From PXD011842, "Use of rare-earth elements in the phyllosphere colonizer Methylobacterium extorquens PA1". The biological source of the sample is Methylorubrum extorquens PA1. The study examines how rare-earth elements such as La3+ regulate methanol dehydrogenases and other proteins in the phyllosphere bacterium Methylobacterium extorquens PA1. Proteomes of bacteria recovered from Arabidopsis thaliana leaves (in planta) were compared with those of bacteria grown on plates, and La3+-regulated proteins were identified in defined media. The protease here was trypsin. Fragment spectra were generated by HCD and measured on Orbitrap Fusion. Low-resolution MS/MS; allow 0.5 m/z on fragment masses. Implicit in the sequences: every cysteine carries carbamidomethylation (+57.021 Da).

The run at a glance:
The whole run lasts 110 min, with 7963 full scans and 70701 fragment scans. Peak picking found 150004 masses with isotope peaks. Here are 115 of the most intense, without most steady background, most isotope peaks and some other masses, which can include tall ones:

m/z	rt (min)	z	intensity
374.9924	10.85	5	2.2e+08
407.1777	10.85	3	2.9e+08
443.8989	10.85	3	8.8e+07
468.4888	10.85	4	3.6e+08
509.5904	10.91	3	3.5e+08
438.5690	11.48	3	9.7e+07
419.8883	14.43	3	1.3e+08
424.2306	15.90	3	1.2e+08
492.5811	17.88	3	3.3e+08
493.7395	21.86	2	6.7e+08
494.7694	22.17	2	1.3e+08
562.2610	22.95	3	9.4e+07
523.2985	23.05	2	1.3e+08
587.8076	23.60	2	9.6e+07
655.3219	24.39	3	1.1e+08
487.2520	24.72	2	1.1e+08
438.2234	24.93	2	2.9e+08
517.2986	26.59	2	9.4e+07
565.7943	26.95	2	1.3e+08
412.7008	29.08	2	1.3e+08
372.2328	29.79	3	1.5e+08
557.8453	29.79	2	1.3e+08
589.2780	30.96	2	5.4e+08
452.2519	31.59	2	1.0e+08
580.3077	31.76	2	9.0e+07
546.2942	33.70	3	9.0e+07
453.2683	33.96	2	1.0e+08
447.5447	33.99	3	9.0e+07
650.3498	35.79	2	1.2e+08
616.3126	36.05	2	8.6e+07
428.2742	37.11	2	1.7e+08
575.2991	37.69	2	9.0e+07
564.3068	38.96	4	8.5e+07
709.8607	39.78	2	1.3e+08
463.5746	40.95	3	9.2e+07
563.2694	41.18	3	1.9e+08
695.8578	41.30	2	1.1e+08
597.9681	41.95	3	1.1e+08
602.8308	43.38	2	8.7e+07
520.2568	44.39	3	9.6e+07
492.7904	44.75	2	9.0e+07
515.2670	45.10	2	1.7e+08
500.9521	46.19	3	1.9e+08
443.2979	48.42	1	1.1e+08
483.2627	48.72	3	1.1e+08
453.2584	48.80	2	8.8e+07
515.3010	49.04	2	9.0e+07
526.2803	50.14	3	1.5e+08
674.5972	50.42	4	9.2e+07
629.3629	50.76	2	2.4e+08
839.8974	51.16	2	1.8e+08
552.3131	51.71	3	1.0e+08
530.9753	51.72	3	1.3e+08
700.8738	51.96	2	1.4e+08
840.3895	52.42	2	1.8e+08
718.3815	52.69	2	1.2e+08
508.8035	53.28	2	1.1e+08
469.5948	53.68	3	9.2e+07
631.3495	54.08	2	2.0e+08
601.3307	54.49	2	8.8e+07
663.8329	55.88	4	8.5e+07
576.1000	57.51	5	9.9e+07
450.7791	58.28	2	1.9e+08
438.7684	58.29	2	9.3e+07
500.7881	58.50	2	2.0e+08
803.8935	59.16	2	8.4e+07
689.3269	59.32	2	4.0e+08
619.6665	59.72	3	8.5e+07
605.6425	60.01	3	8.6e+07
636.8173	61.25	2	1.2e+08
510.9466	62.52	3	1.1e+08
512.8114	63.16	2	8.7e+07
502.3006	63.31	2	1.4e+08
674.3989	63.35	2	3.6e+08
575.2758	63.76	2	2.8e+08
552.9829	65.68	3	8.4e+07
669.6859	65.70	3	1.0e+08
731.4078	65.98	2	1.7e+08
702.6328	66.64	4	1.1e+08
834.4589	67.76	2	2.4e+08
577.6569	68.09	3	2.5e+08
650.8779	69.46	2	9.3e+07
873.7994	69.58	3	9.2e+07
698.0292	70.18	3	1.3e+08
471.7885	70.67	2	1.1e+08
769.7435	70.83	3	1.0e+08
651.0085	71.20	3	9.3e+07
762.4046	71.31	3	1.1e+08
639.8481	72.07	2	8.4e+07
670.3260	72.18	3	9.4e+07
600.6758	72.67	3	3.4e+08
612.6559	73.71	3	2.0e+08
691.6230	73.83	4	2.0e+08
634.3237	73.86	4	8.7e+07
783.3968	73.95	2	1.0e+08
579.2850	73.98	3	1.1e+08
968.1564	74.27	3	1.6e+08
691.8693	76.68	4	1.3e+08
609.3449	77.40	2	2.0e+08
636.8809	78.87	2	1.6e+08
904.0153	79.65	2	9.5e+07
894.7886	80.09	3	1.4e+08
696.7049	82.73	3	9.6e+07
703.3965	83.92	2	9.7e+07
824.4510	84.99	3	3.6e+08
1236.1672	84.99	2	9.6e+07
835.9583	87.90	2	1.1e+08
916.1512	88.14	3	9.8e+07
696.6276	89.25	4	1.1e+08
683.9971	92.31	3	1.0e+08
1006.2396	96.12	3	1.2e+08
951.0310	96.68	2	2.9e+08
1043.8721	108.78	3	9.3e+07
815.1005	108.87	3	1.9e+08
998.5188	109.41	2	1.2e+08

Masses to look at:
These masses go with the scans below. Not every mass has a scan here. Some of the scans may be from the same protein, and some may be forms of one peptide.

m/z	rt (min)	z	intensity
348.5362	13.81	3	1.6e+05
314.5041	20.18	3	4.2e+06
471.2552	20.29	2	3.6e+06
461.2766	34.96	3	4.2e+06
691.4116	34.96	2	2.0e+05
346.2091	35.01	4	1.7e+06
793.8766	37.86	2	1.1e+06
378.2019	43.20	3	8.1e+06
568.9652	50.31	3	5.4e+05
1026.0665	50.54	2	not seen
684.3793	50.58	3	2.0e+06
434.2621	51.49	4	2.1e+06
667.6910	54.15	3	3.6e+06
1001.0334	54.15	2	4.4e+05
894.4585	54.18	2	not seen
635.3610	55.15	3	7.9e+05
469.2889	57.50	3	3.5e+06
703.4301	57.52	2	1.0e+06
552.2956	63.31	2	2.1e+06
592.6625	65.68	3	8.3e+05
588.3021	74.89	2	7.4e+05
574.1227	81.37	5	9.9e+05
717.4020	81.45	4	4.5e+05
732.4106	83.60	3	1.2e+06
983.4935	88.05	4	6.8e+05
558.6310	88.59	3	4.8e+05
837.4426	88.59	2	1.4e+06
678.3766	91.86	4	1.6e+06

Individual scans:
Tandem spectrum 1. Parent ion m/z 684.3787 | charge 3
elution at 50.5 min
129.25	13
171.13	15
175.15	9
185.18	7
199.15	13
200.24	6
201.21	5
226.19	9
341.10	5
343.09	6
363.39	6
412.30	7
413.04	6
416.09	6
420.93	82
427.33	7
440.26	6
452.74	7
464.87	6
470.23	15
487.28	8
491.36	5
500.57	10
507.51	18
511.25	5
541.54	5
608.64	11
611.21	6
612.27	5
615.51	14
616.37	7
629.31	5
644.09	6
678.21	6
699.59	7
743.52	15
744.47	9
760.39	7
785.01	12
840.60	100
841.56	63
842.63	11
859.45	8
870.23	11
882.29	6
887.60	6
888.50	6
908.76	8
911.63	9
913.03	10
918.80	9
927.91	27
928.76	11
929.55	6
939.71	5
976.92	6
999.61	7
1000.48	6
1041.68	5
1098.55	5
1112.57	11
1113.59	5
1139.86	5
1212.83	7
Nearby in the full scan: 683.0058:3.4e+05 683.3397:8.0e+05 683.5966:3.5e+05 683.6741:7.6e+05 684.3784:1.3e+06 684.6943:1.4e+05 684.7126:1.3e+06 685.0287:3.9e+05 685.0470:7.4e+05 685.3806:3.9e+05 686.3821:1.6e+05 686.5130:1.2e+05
ID: IKQGIDSDAIAVPQQAIQR
Est. probability: 99%
Alternative assignments: nothing close
From: Efflux transporter periplasmic adaptor subunit (BK022_21470, A0A1S1NWL6, Methylorubrum extorquens)
Peak labels: 840.60 is y7, 420.93 is y7 2+, 470.23 is y4-NH3 or y8 2+, 743.52 is y6, 615.51 is y5, 1112.57 is b11, 744.47 is y6 isotope, 175.15 is y1, 487.28 is y4, 616.37 is y5 isotope, 427.33 is b4, 464.87 is b9 2+, 939.71 is y8, 1041.68 is b10, 1113.59 is b11 isotope

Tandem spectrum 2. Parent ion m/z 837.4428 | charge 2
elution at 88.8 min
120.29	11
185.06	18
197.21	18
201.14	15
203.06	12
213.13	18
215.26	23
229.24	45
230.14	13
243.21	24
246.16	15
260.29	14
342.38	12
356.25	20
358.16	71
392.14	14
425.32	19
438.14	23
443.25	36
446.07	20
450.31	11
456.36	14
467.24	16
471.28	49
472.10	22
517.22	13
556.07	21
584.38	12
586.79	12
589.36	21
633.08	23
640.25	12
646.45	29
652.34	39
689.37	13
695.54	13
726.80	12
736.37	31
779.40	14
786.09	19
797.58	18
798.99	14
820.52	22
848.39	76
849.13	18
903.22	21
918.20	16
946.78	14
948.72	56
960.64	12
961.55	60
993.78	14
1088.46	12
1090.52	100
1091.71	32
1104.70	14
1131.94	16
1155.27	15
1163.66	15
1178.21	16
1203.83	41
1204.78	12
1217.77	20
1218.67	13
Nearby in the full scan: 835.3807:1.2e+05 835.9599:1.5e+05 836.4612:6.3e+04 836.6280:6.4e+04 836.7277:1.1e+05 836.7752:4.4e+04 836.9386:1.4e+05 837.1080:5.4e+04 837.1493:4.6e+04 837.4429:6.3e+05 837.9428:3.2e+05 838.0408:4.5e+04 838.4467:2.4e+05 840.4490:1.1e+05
ID: LDEIIEISDGIMVAR
Est. probability: 99%
Alternative assignments: nothing close
From: Pyruvate kinase (pyk, A0A1S1P7P5, Methylorubrum extorquens)
Peak labels: 1090.52 is y10, 848.39 is y8, 358.16 is b3, 961.55 is y9, 471.28 is b4, 229.24 is b2, 1203.83 is y11, 443.25 is a4, 1091.71 is y10 isotope, 646.45 is y6, 589.36 is y5, 201.14 is a2, 246.16 is y2, 584.38 is b5, 1204.78 is y11 isotope

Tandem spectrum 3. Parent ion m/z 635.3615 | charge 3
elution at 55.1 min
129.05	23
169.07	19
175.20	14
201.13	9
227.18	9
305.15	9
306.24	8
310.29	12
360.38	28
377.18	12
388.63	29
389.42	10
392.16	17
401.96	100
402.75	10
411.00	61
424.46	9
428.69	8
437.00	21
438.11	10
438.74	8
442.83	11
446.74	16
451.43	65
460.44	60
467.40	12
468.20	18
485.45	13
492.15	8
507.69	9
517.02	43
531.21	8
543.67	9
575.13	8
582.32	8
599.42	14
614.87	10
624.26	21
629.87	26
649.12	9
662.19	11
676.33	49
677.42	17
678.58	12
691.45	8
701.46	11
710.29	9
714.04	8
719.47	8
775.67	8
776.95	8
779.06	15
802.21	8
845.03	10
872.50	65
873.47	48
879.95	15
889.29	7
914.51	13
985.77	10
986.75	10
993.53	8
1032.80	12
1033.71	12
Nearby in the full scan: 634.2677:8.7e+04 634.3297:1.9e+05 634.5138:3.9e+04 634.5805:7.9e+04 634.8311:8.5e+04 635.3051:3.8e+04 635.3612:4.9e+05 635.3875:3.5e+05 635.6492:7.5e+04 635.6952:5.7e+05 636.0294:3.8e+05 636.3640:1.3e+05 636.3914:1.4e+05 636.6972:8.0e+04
ID: KGVSLPHTVLPVPAMTEK
Est. probability: 99%
Alternative assignments: nothing close
From: Pyruvate kinase (pyk, A0A1S1P7P5, Methylorubrum extorquens)
Peak labels: 451.43 is b9-H2O 2+, 872.50 is y8, 411.00 is b8 2+, 460.44 is b9 2+, 676.33 is y6, 517.02 is b10 2+, 129.05 is y1-H2O, 169.07 is b2-NH3, 677.42 is y6 isotope, 485.45 is b5, 1032.80 is b10, 377.18 is y3, 467.40 is b5-H2O, 701.46 is b7-H2O or y13-H2O 2+, 662.19 is y12 2+, 614.87 is b12 2+, 985.77 is y9, 710.29 is y13 2+, 582.32 is b6, 719.47 is b7

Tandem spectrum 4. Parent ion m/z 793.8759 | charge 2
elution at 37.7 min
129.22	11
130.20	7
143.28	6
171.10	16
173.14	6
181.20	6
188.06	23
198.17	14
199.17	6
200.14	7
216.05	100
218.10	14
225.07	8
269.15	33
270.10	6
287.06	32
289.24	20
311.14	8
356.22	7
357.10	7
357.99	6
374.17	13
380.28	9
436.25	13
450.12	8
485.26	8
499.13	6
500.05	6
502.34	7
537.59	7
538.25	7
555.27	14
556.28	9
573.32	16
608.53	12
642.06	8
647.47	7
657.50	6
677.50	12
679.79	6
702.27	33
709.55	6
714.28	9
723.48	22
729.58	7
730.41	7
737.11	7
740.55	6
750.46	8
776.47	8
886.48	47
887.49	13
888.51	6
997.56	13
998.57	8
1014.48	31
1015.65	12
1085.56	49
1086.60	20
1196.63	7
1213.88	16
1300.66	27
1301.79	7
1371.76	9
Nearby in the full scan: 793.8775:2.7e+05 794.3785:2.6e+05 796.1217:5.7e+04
ID: NTASQAQYDTAFAAK
Est. probability: 99%
Alternative assignments: nothing close
From: Efflux transporter periplasmic adaptor subunit (BK022_21470, A0A1S1NWL6, Methylorubrum extorquens)
Peak labels: 216.05 is b2, 1085.56 is y10, 886.48 is y8, 269.15 is b3-H2O, 287.06 is b3, 1014.48 is y9, 1300.66 is y12, 188.06 is a2, 723.48 is y7, 289.24 is y3, 1086.60 is y10 isotope, 573.32 is b6, 198.17 is b2-H2O, 555.27 is b6-H2O, 218.10 is y2, 997.56 is y9-NH3, 436.25 is y4, 374.17 is b4, 887.49 is y8 isotope, 608.53 is y6, 1015.65 is y9 isotope, 677.50 is y13-H2O 2+, 129.22 is y1-H2O, 1371.76 is y13, 485.26 is b5-NH3, 998.57 is y9-NH3 isotope, 1196.63 is y11-NH3, 502.34 is b5, 1301.79 is y12 isotope, 357.10 is b4-NH3, 356.22 is b4-H2O, 200.14 is y2-H2O, 737.11 is y14 2+

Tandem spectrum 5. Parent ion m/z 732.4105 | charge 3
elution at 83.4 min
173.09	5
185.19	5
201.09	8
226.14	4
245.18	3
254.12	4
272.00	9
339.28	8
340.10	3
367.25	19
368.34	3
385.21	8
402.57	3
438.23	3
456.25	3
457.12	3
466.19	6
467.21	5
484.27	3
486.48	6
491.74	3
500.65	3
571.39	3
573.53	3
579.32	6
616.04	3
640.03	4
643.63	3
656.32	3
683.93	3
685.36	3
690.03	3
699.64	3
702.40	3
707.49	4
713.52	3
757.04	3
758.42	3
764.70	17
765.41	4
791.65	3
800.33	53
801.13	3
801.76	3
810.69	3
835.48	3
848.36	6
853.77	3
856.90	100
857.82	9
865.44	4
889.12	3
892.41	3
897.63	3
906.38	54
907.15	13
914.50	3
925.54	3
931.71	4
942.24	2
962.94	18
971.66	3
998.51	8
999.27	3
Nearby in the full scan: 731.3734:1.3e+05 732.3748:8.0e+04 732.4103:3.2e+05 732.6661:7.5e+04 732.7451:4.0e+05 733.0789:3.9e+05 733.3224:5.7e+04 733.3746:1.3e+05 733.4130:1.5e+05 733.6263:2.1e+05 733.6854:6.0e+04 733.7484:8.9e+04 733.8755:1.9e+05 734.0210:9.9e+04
ID: EAALVLANQQADRLETLLAR
Est. probability: 99%
Alternative assignments: nothing close
From: Efflux transporter periplasmic adaptor subunit (BK022_21470, A0A1S1NWL6, Methylorubrum extorquens)
Peak labels: 856.90 is y15 2+, 906.38 is y16 2+, 800.33 is y14 2+, 367.25 is b4-H2O, 962.94 is y17 2+, 764.70 is y13 2+, 272.00 is b3, 385.21 is b4, 201.09 is b2, 173.09 is a2, 707.49 is y12 2+, 254.12 is b3-H2O, 368.34 is b4-H2O isotope, 702.40 is y6, 484.27 is b5, 971.66 is y8

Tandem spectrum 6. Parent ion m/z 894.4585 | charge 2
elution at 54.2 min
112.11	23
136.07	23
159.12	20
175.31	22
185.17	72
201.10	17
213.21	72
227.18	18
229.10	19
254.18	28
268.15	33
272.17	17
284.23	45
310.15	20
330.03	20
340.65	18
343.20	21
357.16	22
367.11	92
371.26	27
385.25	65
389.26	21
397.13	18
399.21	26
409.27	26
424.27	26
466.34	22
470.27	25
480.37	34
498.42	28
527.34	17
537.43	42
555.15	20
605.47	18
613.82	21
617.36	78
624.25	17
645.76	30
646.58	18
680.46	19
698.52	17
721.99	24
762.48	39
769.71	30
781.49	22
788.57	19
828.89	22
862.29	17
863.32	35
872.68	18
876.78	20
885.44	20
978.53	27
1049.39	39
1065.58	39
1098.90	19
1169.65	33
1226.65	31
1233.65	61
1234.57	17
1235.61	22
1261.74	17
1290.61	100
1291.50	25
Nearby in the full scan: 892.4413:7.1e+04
ID: IVATLGPASDTPEM[+15.9949]IEK
Est. probability: 99%
Alternative assignments: nothing close
From: Pyruvate kinase (pyk, A0A1S1P7P5, Methylorubrum extorquens)
Peak labels: 1290.61 is y12, 617.36 is y11 2+, 213.21 is b2, 185.17 is a2, 385.25 is b4, 1233.65 is y11, 284.23 is b3, 537.43 is b6-H2O, 762.48 is y6, 1065.58 is y9, 863.32 is y7, 480.37 is b5-H2O, 645.76 is y12 2+, 498.42 is b5, 978.53 is y8, 371.26 is y3-H2O, 1291.50 is y12 isotope, 389.26 is y3, 885.44 is prec-H2O 2+, 788.57 is y15 2+, 1234.57 is y11 isotope, 527.34 is a6

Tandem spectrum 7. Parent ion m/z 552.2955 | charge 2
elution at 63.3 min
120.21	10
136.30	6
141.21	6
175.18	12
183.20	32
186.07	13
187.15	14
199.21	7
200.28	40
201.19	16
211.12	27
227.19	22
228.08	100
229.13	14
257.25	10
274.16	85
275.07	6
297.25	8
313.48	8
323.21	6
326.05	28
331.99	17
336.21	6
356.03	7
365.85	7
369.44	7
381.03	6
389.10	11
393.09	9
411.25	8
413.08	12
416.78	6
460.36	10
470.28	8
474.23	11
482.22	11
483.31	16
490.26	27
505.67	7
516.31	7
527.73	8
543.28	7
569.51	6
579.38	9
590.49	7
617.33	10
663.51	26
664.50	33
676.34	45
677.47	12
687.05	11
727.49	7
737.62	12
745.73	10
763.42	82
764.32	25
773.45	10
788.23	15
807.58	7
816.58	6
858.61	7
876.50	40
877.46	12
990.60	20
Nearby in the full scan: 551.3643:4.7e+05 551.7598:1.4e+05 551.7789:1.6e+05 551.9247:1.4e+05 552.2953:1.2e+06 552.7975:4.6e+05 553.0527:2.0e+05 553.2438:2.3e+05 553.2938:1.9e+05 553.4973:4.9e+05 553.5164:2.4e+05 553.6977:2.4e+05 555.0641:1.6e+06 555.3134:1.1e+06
ID: LNLSWTDVR
Est. probability: 99%
Alternative assignments: nothing close
From: Efflux transporter periplasmic adaptor subunit (BK022_21470, A0A1S1NWL6, Methylorubrum extorquens)
Peak labels: 228.08 is b2, 274.16 is y2, 763.42 is y6, 676.34 is y5, 876.50 is y7, 200.28 is a2, 211.12 is b2-NH3, 490.26 is y4, 764.32 is y6 isotope, 990.60 is y8, 677.47 is y5 isotope, 877.46 is y7 isotope, 175.18 is y1, 389.10 is y3, 257.25 is y2-NH3, 411.25 is b4-NH3, 858.61 is y7-H2O, 543.28 is prec-H2O 2+, 323.21 is b3-H2O

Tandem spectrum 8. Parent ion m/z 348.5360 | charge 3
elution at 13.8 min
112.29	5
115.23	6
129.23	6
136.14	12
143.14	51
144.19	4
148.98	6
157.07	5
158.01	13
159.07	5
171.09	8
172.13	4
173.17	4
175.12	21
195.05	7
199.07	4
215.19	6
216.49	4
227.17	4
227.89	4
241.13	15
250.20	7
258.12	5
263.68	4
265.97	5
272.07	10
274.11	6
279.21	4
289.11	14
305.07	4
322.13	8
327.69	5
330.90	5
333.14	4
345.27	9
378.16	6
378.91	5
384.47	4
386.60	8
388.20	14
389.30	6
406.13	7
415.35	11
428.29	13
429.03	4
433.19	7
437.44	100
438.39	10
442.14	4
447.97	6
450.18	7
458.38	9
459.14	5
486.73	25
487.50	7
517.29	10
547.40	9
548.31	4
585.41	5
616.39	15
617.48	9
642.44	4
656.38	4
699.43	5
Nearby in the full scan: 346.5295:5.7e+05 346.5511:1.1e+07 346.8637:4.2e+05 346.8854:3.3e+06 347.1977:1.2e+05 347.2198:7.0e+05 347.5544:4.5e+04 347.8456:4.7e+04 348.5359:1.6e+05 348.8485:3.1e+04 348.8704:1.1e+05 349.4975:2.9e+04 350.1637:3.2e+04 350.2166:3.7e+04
ID: AVTRVEVGGR
Est. probability: 99%
Alternative assignments: nothing close
From: Pyruvate kinase (pyk, A0A1S1P7P5, Methylorubrum extorquens)
Peak labels: 437.44 is y8 2+, 143.14 is a2, 486.73 is y9 2+, 175.12 is y1, 616.39 is y6, 289.11 is y3, 388.20 is y4, 428.29 is b4, 158.01 is y1-NH3, 517.29 is y5, 272.07 is b3, 171.09 is b2, 157.07 is y1-H2O, 656.38 is b6

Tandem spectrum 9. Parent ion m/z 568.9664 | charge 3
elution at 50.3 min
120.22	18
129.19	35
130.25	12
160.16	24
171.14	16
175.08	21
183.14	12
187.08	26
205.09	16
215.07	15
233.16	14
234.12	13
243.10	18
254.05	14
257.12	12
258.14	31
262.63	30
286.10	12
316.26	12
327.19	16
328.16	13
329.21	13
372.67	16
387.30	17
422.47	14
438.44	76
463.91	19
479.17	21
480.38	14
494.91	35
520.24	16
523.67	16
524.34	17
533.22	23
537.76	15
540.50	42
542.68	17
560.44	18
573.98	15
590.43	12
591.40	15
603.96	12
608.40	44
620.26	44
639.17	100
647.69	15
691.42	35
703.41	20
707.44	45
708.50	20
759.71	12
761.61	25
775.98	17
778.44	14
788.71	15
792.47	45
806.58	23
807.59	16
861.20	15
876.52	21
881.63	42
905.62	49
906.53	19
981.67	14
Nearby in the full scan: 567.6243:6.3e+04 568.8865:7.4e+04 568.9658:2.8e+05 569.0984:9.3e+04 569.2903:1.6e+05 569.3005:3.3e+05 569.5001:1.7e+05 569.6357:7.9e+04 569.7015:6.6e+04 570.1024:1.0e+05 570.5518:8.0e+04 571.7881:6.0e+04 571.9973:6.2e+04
ID: EGLEGGEKVVVEGFQK
Est. probability: 99%
Alternative assignments: nothing close
From: Efflux transporter periplasmic adaptor subunit (BK022_21470, A0A1S1NWL6, Methylorubrum extorquens)
Peak labels: 639.17 is y12 2+, 905.62 is y8, 707.44 is y6, 608.40 is y5, 540.50 is b11-H2O 2+, 129.19 is y1-H2O, 187.08 is b2, 806.58 is y7, 479.17 is y4, 708.50 is y6 isotope, 703.41 is y13 2+, 906.53 is y8 isotope, 120.22 is imm(F), 788.71 is y15 2+, 422.47 is y3, 590.43 is y5-H2O

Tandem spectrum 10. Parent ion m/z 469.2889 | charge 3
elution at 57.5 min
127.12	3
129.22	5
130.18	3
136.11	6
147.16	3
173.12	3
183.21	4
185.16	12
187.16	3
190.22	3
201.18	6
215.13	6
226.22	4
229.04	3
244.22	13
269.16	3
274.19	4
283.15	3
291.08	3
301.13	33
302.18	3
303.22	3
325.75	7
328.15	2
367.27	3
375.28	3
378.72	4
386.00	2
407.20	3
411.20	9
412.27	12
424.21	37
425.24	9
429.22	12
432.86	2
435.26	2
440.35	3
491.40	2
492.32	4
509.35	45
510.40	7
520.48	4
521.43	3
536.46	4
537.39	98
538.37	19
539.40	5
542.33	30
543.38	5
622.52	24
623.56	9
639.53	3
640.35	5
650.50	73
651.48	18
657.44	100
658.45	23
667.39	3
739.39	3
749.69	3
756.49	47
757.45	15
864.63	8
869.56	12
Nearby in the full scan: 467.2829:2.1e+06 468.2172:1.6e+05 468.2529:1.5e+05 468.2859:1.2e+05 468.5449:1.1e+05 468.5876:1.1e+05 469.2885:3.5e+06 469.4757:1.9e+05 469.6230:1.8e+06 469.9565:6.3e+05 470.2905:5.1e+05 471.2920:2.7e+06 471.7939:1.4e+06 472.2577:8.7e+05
ID: RPIGILVDLQGPK
Est. probability: 99%
Alternative assignments: nothing close
From: Pyruvate kinase (pyk, A0A1S1P7P5, Methylorubrum extorquens)
Peak labels: 657.44 is y6, 537.39 is b5, 650.50 is b6, 756.49 is y7, 301.13 is y3, 542.33 is y5, 658.45 is y6 isotope, 538.37 is b5 isotope, 651.48 is b6 isotope, 757.45 is y7 isotope, 244.22 is y2, 412.27 is y4-NH3, 869.56 is y8, 429.22 is y4, 411.20 is y4-H2O, 864.63 is b8, 325.75 is b6 2+, 543.38 is y5 isotope, 378.72 is y7 2+, 147.16 is y1, 375.28 is b7 2+, 749.69 is b7, 367.27 is b3, 432.86 is b8 2+, 435.26 is y8 2+

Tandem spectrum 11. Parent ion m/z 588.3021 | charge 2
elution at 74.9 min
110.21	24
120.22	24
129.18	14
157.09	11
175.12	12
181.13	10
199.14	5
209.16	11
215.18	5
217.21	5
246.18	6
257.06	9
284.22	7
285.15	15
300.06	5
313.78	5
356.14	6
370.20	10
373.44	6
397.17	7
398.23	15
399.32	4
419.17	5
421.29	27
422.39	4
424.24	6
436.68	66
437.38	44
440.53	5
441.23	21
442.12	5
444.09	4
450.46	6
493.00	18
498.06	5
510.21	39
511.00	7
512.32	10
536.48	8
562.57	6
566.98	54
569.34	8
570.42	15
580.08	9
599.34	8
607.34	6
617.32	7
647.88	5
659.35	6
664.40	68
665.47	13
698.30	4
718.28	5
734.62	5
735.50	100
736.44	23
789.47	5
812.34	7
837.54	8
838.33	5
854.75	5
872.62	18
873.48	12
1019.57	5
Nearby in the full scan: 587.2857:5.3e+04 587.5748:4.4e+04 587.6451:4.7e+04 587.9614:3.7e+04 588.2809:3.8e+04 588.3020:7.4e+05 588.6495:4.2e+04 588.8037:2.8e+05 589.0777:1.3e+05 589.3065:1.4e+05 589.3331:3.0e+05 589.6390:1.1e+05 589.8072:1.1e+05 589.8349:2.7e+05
ID: [+43.0058]-LFHAGADVFR
Est. probability: 85%
Alternative assignments: nothing close
From: Pyruvate kinase (pyk, A0A1S1P7P5, Methylorubrum extorquens)
Peak labels: 735.50 is y7, 664.40 is y6, 436.68 is y8 2+, 510.21 is y9 2+, 421.29 is y3, 110.21 is imm(H), 120.22 is imm(F), 736.44 is y7 isotope, 441.23 is b3, 872.62 is y8, 285.15 is b5 2+, 129.18 is a1, 665.47 is y6 isotope, 873.48 is y8 isotope, 175.12 is y1, 157.09 is b1, 512.32 is b4, 569.34 is b5, 424.24 is b3-NH3, 607.34 is y5, 1019.57 is y9, 442.12 is b3 isotope, 422.39 is y3 isotope

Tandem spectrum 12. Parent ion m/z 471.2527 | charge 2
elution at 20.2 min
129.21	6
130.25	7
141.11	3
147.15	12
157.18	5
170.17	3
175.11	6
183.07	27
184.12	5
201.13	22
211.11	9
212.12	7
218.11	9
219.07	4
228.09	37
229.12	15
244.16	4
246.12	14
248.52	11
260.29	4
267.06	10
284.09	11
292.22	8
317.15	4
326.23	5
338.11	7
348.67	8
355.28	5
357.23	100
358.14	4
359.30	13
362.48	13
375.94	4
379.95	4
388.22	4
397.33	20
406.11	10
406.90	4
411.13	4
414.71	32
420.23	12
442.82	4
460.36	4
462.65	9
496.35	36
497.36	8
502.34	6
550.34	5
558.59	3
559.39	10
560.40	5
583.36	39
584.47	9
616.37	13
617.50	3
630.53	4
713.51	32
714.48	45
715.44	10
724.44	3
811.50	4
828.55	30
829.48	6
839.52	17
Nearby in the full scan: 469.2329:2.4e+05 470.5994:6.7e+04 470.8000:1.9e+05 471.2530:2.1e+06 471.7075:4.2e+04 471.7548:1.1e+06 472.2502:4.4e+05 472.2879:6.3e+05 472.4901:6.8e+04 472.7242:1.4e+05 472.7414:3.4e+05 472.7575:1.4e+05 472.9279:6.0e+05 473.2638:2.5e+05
ID: INMSHLAR
Est. probability: 99%
Alternative assignments: nothing close
From: Pyruvate kinase (pyk, A0A1S1P7P5, Methylorubrum extorquens)
Peak labels: 714.48 is y6, 583.36 is y5, 228.09 is b2, 496.35 is y4, 414.71 is y7 2+, 828.55 is y7, 246.12 is y2, 359.30 is y3 or b3, 715.44 is y6 isotope, 211.11 is b2-NH3, 584.47 is y5 isotope, 292.22 is y5 2+ or b5 2+, 497.36 is y4 isotope, 175.11 is y1, 829.48 is y7 isotope, 157.18 is y1-H2O, 811.50 is y7-NH3

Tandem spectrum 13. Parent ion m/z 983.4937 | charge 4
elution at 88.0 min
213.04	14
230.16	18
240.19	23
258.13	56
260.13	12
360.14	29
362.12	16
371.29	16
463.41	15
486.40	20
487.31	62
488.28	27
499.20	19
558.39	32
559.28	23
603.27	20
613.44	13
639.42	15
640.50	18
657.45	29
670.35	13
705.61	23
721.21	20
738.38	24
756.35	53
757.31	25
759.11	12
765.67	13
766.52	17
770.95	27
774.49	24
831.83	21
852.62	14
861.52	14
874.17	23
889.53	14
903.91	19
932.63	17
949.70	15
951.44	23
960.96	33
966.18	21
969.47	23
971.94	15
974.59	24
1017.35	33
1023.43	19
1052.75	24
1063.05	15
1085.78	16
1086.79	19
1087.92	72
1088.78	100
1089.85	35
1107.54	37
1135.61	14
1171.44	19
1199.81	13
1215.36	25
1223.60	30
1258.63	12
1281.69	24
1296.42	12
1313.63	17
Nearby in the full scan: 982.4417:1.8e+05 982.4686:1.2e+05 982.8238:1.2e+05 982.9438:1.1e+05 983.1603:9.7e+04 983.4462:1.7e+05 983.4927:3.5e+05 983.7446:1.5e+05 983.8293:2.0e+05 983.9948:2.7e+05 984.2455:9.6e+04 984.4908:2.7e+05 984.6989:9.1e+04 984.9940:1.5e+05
ID: LFEQGSHVNEGDVLYKIDPAPYQVDLASAEATLANR
Est. probability: 85%
Alternative assignments: nothing close
From: Efflux transporter periplasmic adaptor subunit (BK022_21470, A0A1S1NWL6, Methylorubrum extorquens)
Peak labels: 756.35 is y7-H2O, 1107.54 is b20 2+, 657.45 is b12 2+, 360.14 is y3, 770.95 is b21 3+, 757.31 is y7-H2O isotope, 774.49 is y7, 1313.63 is b12 or y13-NH3, 932.63 is y9, 362.12 is a3

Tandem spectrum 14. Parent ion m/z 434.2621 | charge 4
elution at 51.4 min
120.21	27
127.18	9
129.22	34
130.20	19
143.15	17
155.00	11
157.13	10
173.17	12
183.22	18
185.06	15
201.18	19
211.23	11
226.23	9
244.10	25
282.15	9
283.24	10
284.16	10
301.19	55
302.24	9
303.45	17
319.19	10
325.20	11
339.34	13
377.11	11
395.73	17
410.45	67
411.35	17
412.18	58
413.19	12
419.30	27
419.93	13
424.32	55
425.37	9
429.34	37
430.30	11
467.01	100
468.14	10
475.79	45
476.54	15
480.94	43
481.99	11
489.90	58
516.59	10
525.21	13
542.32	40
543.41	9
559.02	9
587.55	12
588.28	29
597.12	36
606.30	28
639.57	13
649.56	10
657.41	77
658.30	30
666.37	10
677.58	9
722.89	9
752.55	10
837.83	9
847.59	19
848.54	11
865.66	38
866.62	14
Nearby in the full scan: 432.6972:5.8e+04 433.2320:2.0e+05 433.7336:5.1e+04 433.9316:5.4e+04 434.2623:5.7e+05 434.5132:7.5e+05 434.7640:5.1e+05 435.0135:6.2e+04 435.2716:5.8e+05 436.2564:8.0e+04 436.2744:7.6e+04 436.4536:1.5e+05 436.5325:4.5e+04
Compared with scan 10, this peptide measures about 328.17 Da heavier. Recurring here: that scan's y2, y3, y4, y5 and y6. Shifted by that mass, divided by the ion's charge: scan 10's b5 to 865.66 (b8 here), b6 2+ to 489.90 (b9 2+ here), b8 2+ to 597.12 (b11 2+ here).
ID: EAKRPIGILVDLQGPK
Est. probability: 99%
Alternative assignments: nothing close
From: Pyruvate kinase (pyk, A0A1S1P7P5, Methylorubrum extorquens)
Peak labels: 657.41 is y6, 489.90 is b9 2+, 424.32 is b8-H2O 2+, 301.19 is y3, 480.94 is b9-H2O 2+, 542.32 is y5, 865.66 is b8, 429.34 is y4, 597.12 is b11 2+, 129.22 is y1-H2O, 658.30 is y6 isotope, 244.10 is y2, 201.18 is b2, 183.22 is b2-H2O, 866.62 is b8 isotope, 173.17 is a2, 430.30 is y4 isotope, 752.55 is b7, 284.16 is y3-NH3, 543.41 is y5 isotope, 226.23 is y2-H2O

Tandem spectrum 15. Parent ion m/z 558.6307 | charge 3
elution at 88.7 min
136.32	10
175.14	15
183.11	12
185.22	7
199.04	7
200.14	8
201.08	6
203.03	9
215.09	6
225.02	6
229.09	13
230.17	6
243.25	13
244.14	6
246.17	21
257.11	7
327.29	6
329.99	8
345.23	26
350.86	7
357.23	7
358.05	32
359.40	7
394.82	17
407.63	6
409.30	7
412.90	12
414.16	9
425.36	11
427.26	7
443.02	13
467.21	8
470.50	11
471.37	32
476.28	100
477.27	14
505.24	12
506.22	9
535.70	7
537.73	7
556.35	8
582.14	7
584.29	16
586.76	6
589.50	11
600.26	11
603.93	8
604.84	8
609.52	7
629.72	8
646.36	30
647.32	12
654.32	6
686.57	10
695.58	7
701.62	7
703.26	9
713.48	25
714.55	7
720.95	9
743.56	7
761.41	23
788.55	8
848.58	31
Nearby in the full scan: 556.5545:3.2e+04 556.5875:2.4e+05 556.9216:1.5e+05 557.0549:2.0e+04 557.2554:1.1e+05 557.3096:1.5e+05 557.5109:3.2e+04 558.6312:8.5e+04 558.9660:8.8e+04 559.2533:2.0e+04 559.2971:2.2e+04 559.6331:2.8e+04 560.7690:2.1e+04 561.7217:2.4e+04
The same neutral mass as scan 2, in a different charge state and at about the same time. The peaks in common include that scan's b2, b3, b4, b5, y2, y5, y6 and y8.
ID: LDEIIEISDGIMVAR
Est. probability: 99%
Alternative assignments: nothing close
From: Pyruvate kinase (pyk, A0A1S1P7P5, Methylorubrum extorquens)
Peak labels: 476.28 is y4, 471.37 is b4, 358.05 is b3, 848.58 is y8, 646.36 is y6, 345.23 is y3, 713.48 is b6, 761.41 is y7, 246.17 is y2, 584.29 is b5, 175.14 is y1, 477.27 is y4 isotope, 229.09 is b2, 647.32 is y6 isotope, 589.50 is y5, 556.35 is a5, 714.55 is b6 isotope, 327.29 is y3-H2O

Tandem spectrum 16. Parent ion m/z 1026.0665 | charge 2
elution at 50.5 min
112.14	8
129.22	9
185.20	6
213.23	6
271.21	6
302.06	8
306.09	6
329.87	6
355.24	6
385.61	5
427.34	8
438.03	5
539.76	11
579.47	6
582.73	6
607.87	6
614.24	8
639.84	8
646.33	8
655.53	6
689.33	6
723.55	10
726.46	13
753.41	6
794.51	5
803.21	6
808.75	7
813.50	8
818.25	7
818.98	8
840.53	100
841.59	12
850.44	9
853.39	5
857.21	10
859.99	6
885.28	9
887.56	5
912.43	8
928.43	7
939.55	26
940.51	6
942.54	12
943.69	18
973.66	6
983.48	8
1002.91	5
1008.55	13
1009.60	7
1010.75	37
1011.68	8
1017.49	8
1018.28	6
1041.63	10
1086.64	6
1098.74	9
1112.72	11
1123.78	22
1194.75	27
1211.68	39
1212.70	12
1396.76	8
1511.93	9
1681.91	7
Same neutral mass as scan 1, in a different charge state and at about the same time. Recurring here: that scan's b4, b10, b11, y7 and y8.
ID: IKQGIDSDAIAVPQQAIQR
Est. probability: 99%
Alternative assignments: nothing close
From: Efflux transporter periplasmic adaptor subunit (BK022_21470, A0A1S1NWL6, Methylorubrum extorquens)
Peak labels: 840.53 is y7, 1211.68 is b12, 1010.75 is y9, 1194.75 is y11, 939.55 is y8, 1123.78 is y10, 726.46 is y6-NH3, 1212.70 is b12 isotope, 841.59 is y7 isotope, 1112.72 is b11, 1041.63 is b10, 857.21 is b8, 1511.93 is y14, 1396.76 is y13, 427.34 is b4, 1011.68 is y9 isotope, 928.43 is b9, 1681.91 is y16, 940.51 is y8 isotope

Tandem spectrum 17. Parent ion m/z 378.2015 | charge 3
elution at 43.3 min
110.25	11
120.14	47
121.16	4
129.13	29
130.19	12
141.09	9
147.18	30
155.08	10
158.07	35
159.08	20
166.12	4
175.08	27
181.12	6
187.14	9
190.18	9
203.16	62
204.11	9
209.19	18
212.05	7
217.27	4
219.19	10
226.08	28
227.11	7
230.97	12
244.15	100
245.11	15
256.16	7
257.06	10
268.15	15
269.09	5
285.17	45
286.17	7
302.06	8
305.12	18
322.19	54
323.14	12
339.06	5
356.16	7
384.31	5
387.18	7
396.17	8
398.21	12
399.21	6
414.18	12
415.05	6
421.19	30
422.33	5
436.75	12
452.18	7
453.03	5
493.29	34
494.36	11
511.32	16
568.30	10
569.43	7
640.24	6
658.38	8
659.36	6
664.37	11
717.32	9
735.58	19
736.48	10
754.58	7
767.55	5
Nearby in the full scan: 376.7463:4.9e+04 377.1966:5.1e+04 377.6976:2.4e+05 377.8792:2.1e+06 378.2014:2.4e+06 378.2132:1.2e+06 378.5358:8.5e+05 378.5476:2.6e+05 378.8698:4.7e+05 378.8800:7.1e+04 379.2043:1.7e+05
Against scan 11, this peptide measures about 43.01 Da lighter. Recurring here: scan 11's y1, y3, y6 and y8 2+. Moved by the same mass: scan 11's b3 to 398.21.
ID: LFHAGADVFR
Est. probability: 99%
Alternative assignments: nothing close
From: Pyruvate kinase (pyk, A0A1S1P7P5, Methylorubrum extorquens)
Peak labels: 322.19 is y2, 120.14 is imm(F), 158.07 is y1-NH3, 421.19 is y3, 175.08 is y1, 305.12 is y2-NH3, 398.21 is b3, 436.75 is y8 2+, 664.37 is y6, 717.32 is y7-H2O, 422.33 is y3 isotope

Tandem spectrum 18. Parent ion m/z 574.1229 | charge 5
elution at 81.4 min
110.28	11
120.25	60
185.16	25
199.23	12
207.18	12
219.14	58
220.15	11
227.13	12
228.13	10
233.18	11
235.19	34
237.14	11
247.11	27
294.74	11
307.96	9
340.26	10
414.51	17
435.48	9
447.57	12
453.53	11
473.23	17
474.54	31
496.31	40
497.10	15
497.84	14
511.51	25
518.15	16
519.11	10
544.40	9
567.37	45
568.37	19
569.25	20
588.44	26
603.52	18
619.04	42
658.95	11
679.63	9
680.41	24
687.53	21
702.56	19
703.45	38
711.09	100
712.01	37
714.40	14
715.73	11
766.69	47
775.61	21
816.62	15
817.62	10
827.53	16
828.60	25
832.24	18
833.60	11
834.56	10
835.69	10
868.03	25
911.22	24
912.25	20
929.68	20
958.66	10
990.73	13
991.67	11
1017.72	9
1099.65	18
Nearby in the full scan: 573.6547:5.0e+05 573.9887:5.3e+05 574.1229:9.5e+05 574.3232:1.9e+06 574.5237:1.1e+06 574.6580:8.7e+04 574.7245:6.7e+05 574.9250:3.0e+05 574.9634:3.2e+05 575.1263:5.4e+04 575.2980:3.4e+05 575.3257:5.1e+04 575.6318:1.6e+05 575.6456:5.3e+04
ID: VFLPHPEILSALEPSHGILIDDGKLR
Est. probability: 99%
Alternative assignments: nothing close
From: Pyruvate kinase (pyk, A0A1S1P7P5, Methylorubrum extorquens)
Peak labels: 711.09 is y13 2+, 120.25 is imm(F), 219.14 is a2, 766.69 is y14-H2O 2+, 567.37 is b10 2+, 619.04 is y11 2+, 703.45 is y6, 474.54 is y13 3+, 247.11 is b2, 588.44 is y5, 911.22 is y17 2+, 775.61 is y14 2+, 929.68 is y8, 832.24 is y15 2+, 1099.65 is y10, 473.23 is y4, 816.62 is y7, 110.28 is imm(H), 294.74 is y5 2+, 817.62 is y7 isotope

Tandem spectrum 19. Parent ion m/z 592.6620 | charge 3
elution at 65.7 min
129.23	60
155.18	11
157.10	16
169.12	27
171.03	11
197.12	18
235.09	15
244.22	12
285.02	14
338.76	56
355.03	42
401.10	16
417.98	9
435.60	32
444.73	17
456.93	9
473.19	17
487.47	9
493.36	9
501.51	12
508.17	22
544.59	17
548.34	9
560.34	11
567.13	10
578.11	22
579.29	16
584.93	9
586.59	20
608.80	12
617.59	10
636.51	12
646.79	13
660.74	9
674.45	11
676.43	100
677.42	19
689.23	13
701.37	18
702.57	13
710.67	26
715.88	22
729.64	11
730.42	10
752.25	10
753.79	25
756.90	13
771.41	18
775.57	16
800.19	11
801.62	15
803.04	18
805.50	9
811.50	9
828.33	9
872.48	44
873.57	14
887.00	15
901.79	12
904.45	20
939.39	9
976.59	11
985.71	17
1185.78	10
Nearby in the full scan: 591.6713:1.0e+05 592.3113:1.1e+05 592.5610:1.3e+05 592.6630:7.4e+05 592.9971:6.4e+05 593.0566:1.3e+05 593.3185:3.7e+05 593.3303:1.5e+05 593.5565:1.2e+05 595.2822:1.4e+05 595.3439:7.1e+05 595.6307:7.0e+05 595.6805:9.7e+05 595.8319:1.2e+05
Against scan 3, the neutral mass is about 128.10 Da lighter. The peaks in common include scan 3's y6, y8, y9 and y13 2+. Shifted by that mass: that scan's b10 to 904.45 (b9 here).
ID: GVSLPHTVLPVPAMTEK
Est. probability: 99%
Alternative assignments: nothing close
From: Pyruvate kinase (pyk, A0A1S1P7P5, Methylorubrum extorquens)
Peak labels: 676.43 is y6, 129.23 is a2 or y1-H2O, 338.76 is y6 2+, 872.48 is y8, 710.67 is y13 2+, 508.17 is y4, 904.45 is b9, 677.42 is y6 isotope, 985.71 is y9, 157.10 is b2, 775.57 is y7, 873.57 is y8 isotope, 244.22 is b3, 501.51 is b10 2+, 674.45 is b7-H2O, 1185.78 is y11, 493.36 is y9 2+

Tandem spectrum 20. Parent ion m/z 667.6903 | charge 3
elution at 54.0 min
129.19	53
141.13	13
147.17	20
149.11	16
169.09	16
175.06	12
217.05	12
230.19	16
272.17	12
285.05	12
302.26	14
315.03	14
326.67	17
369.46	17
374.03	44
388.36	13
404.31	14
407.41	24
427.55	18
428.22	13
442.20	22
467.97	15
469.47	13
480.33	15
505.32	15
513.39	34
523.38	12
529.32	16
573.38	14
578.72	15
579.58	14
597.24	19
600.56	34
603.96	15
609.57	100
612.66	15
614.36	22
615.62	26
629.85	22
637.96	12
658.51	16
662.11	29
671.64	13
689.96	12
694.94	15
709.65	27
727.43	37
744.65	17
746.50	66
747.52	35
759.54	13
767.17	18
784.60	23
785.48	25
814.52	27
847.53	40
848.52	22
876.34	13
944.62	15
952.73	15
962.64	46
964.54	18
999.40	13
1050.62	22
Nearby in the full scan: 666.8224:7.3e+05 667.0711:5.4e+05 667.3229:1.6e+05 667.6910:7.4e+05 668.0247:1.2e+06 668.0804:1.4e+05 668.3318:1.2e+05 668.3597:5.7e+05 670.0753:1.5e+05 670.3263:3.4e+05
ID: TKIVATLGPASDTPEMIEK
Est. probability: 99%
Alternative assignments: nothing close
From: Pyruvate kinase (pyk, A0A1S1P7P5, Methylorubrum extorquens)
Peak labels: 609.57 is y11 2+, 746.50 is y6, 129.19 is y1-H2O, 962.64 is y8, 374.03 is y6 2+, 847.53 is y7, 727.43 is b7, 747.52 is y6 isotope, 513.39 is b5, 600.56 is y11-H2O 2+, 662.11 is prec-H2O 3+, 784.60 is b8, 614.36 is b6, 848.52 is y7 isotope, 442.20 is b4, 147.17 is y1, 230.19 is b2, 467.97 is b10-H2O 2+, 952.73 is b10, 637.96 is y12 2+

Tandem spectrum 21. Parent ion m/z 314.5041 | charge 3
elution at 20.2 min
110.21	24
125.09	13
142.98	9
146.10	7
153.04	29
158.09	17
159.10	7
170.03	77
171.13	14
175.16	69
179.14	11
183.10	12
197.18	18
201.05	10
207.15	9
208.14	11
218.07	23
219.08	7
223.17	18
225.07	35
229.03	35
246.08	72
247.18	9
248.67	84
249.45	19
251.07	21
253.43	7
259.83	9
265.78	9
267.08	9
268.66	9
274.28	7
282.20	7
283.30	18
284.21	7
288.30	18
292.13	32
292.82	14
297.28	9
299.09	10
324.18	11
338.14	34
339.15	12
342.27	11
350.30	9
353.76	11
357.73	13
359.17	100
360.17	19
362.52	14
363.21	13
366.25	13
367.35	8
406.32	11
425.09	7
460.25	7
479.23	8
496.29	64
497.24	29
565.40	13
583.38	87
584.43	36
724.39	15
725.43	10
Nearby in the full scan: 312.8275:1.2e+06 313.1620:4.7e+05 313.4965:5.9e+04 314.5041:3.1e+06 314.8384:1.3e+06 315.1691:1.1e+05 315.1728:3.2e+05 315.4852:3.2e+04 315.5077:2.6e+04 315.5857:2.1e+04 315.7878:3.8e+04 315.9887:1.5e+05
The same neutral mass as scan 12, at another charge and at about the same time. Shared peaks include that scan's y1, y2 and y4.
ID: INMSHLAR
Est. probability: 99%
Alternative assignments: nothing close
From: Pyruvate kinase (pyk, A0A1S1P7P5, Methylorubrum extorquens)
Peak labels: 359.17 is y3 or b3, 583.38 is y5 or b5, 248.67 is y4 2+, 246.08 is y2, 175.16 is y1, 496.29 is y4, 292.13 is y5 2+ or b5 2+, 110.21 is imm(H), 283.30 is b5-H2O 2+ or y5-H2O 2+, 158.09 is y1-NH3, 357.73 is y6 2+, 479.23 is y4-NH3

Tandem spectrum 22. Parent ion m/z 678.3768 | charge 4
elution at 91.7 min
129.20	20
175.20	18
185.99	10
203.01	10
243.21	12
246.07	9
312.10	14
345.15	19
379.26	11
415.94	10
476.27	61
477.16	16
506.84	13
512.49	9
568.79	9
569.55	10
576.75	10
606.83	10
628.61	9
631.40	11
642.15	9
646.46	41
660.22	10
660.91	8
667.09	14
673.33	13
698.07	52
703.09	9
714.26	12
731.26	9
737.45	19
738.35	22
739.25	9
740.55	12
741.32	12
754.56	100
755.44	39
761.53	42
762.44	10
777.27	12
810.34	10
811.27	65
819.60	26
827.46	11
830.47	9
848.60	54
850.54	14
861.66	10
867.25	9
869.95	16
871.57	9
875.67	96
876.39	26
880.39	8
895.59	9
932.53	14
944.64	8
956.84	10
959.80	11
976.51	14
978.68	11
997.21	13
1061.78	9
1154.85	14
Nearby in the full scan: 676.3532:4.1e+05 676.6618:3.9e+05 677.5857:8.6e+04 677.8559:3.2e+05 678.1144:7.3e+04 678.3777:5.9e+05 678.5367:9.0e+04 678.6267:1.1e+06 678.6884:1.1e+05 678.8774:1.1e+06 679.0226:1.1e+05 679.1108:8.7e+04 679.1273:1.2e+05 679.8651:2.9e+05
Against scan 2, this peptide measures about 1036.61 Da heavier. The peaks in common include scan 2's y2, y6 and y8.
ID: IEKPQALTRLDEIIEISDGIMVAR
Est. probability: 99%
Alternative assignments: nothing close
From: Pyruvate kinase (pyk, A0A1S1P7P5, Methylorubrum extorquens)
Peak labels: 754.56 is b13 2+, 875.67 is b15 2+, 811.27 is b14 2+, 476.27 is y4, 848.60 is y8, 698.07 is b12 2+, 761.53 is y7, 646.46 is y6, 345.15 is y3, 175.20 is y1, 477.16 is y4 isotope, 932.53 is b16 2+, 243.21 is b2, 762.44 is y7 isotope, 246.07 is y2, 830.47 is y8-H2O, 1061.78 is b19 2+, 944.64 is y9-NH3

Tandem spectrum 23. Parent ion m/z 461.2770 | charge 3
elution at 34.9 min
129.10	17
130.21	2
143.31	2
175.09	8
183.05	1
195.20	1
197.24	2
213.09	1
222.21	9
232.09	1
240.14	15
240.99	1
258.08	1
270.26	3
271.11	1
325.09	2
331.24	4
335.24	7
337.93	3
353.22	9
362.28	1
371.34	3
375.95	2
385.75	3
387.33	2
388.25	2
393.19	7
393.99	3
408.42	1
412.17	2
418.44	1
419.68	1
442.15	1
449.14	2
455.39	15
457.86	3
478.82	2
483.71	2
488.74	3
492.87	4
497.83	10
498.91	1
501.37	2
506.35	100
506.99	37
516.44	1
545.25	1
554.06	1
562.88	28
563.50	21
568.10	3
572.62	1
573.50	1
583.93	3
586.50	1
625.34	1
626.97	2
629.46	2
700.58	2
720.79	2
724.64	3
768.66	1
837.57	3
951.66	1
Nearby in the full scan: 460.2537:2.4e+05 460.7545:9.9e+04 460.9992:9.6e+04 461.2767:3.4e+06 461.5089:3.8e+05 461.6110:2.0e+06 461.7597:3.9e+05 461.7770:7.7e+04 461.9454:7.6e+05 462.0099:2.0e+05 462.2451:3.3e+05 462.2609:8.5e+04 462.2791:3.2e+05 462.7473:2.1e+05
ID: EKLPERIEVIR
Est. probability: 99%
Alternative assignments: nothing close
From: Pyruvate kinase (pyk, A0A1S1P7P5, Methylorubrum extorquens)
Peak labels: 506.35 is y8 2+, 562.88 is y9 2+, 240.14 is b2-H2O, 455.39 is prec-H2O 3+, 353.22 is b3-H2O, 175.09 is y1, 393.19 is y6 2+, 371.34 is b3, 457.86 is y7 2+, 337.93 is y8 3+, 270.26 is y2-H2O, 387.33 is y3, 629.46 is y5

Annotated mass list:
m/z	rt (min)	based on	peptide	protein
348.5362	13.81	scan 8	AVTRVEVGGR	pyk
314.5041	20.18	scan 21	INMSHLAR	pyk
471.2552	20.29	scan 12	INMSHLAR	pyk
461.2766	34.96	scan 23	EKLPERIEVIR	pyk
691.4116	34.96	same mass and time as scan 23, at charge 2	EKLPERIEVIR	pyk
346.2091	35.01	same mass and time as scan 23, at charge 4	EKLPERIEVIR	pyk
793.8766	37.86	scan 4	NTASQAQYDTAFAAK	Efflux transporter periplasmic adaptor subunit (A0A1S1NWL6)
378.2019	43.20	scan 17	LFHAGADVFR	pyk
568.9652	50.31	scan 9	EGLEGGEKVVVEGFQK	Efflux transporter periplasmic adaptor subunit (A0A1S1NWL6)
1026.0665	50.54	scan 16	IKQGIDSDAIAVPQQAIQR	Efflux transporter periplasmic adaptor subunit (A0A1S1NWL6)
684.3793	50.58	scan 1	IKQGIDSDAIAVPQQAIQR	Efflux transporter periplasmic adaptor subunit (A0A1S1NWL6)
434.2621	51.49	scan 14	EAKRPIGILVDLQGPK	pyk
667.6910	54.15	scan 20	TKIVATLGPASDTPEMIEK	pyk
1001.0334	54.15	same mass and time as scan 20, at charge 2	TKIVATLGPASDTPEMIEK	pyk
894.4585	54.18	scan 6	IVATLGPASDTPEM[+15.9949]IEK	pyk
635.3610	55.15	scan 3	KGVSLPHTVLPVPAMTEK	pyk
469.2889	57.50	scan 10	RPIGILVDLQGPK	pyk
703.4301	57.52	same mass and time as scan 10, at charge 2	RPIGILVDLQGPK	pyk
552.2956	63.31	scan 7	LNLSWTDVR	Efflux transporter periplasmic adaptor subunit (A0A1S1NWL6)
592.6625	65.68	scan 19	GVSLPHTVLPVPAMTEK	pyk
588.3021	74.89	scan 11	[+43.0058]-LFHAGADVFR	pyk
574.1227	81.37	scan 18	VFLPHPEILSALEPSHGILIDDGKLR	pyk
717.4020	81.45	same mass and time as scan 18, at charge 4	VFLPHPEILSALEPSHGILIDDGKLR	pyk
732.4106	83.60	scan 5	EAALVLANQQADRLETLLAR	Efflux transporter periplasmic adaptor subunit (A0A1S1NWL6)
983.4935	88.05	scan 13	LFEQGSHVNEGDVLYKIDPAPYQVDLASAEATLANR	Efflux transporter periplasmic adaptor subunit (A0A1S1NWL6)
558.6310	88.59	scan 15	LDEIIEISDGIMVAR	pyk
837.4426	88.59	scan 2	LDEIIEISDGIMVAR	pyk
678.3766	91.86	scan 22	IEKPQALTRLDEIIEISDGIMVAR	pyk

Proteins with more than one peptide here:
- Scans 1, 4, 5, 7, 9, 13 and 16: 6 peptides of Efflux transporter periplasmic adaptor subunit (BK022_21470, A0A1S1NWL6, Methylorubrum extorquens). These scans cover residues 98-168, 187-195, 316-334 and 370-385 of its 441 residues.
- Scans 2, 3, 6, 8, 10, 11, 12, 14, 15, 17, 18, 19, 20, 21, 22 and 23: 13 peptides of Pyruvate kinase (pyk, A0A1S1P7P5, Methylorubrum extorquens). These scans cover residues 7-54, 59-74, 107-132, 143-152, 157-174 and 218-241 of its 478 residues.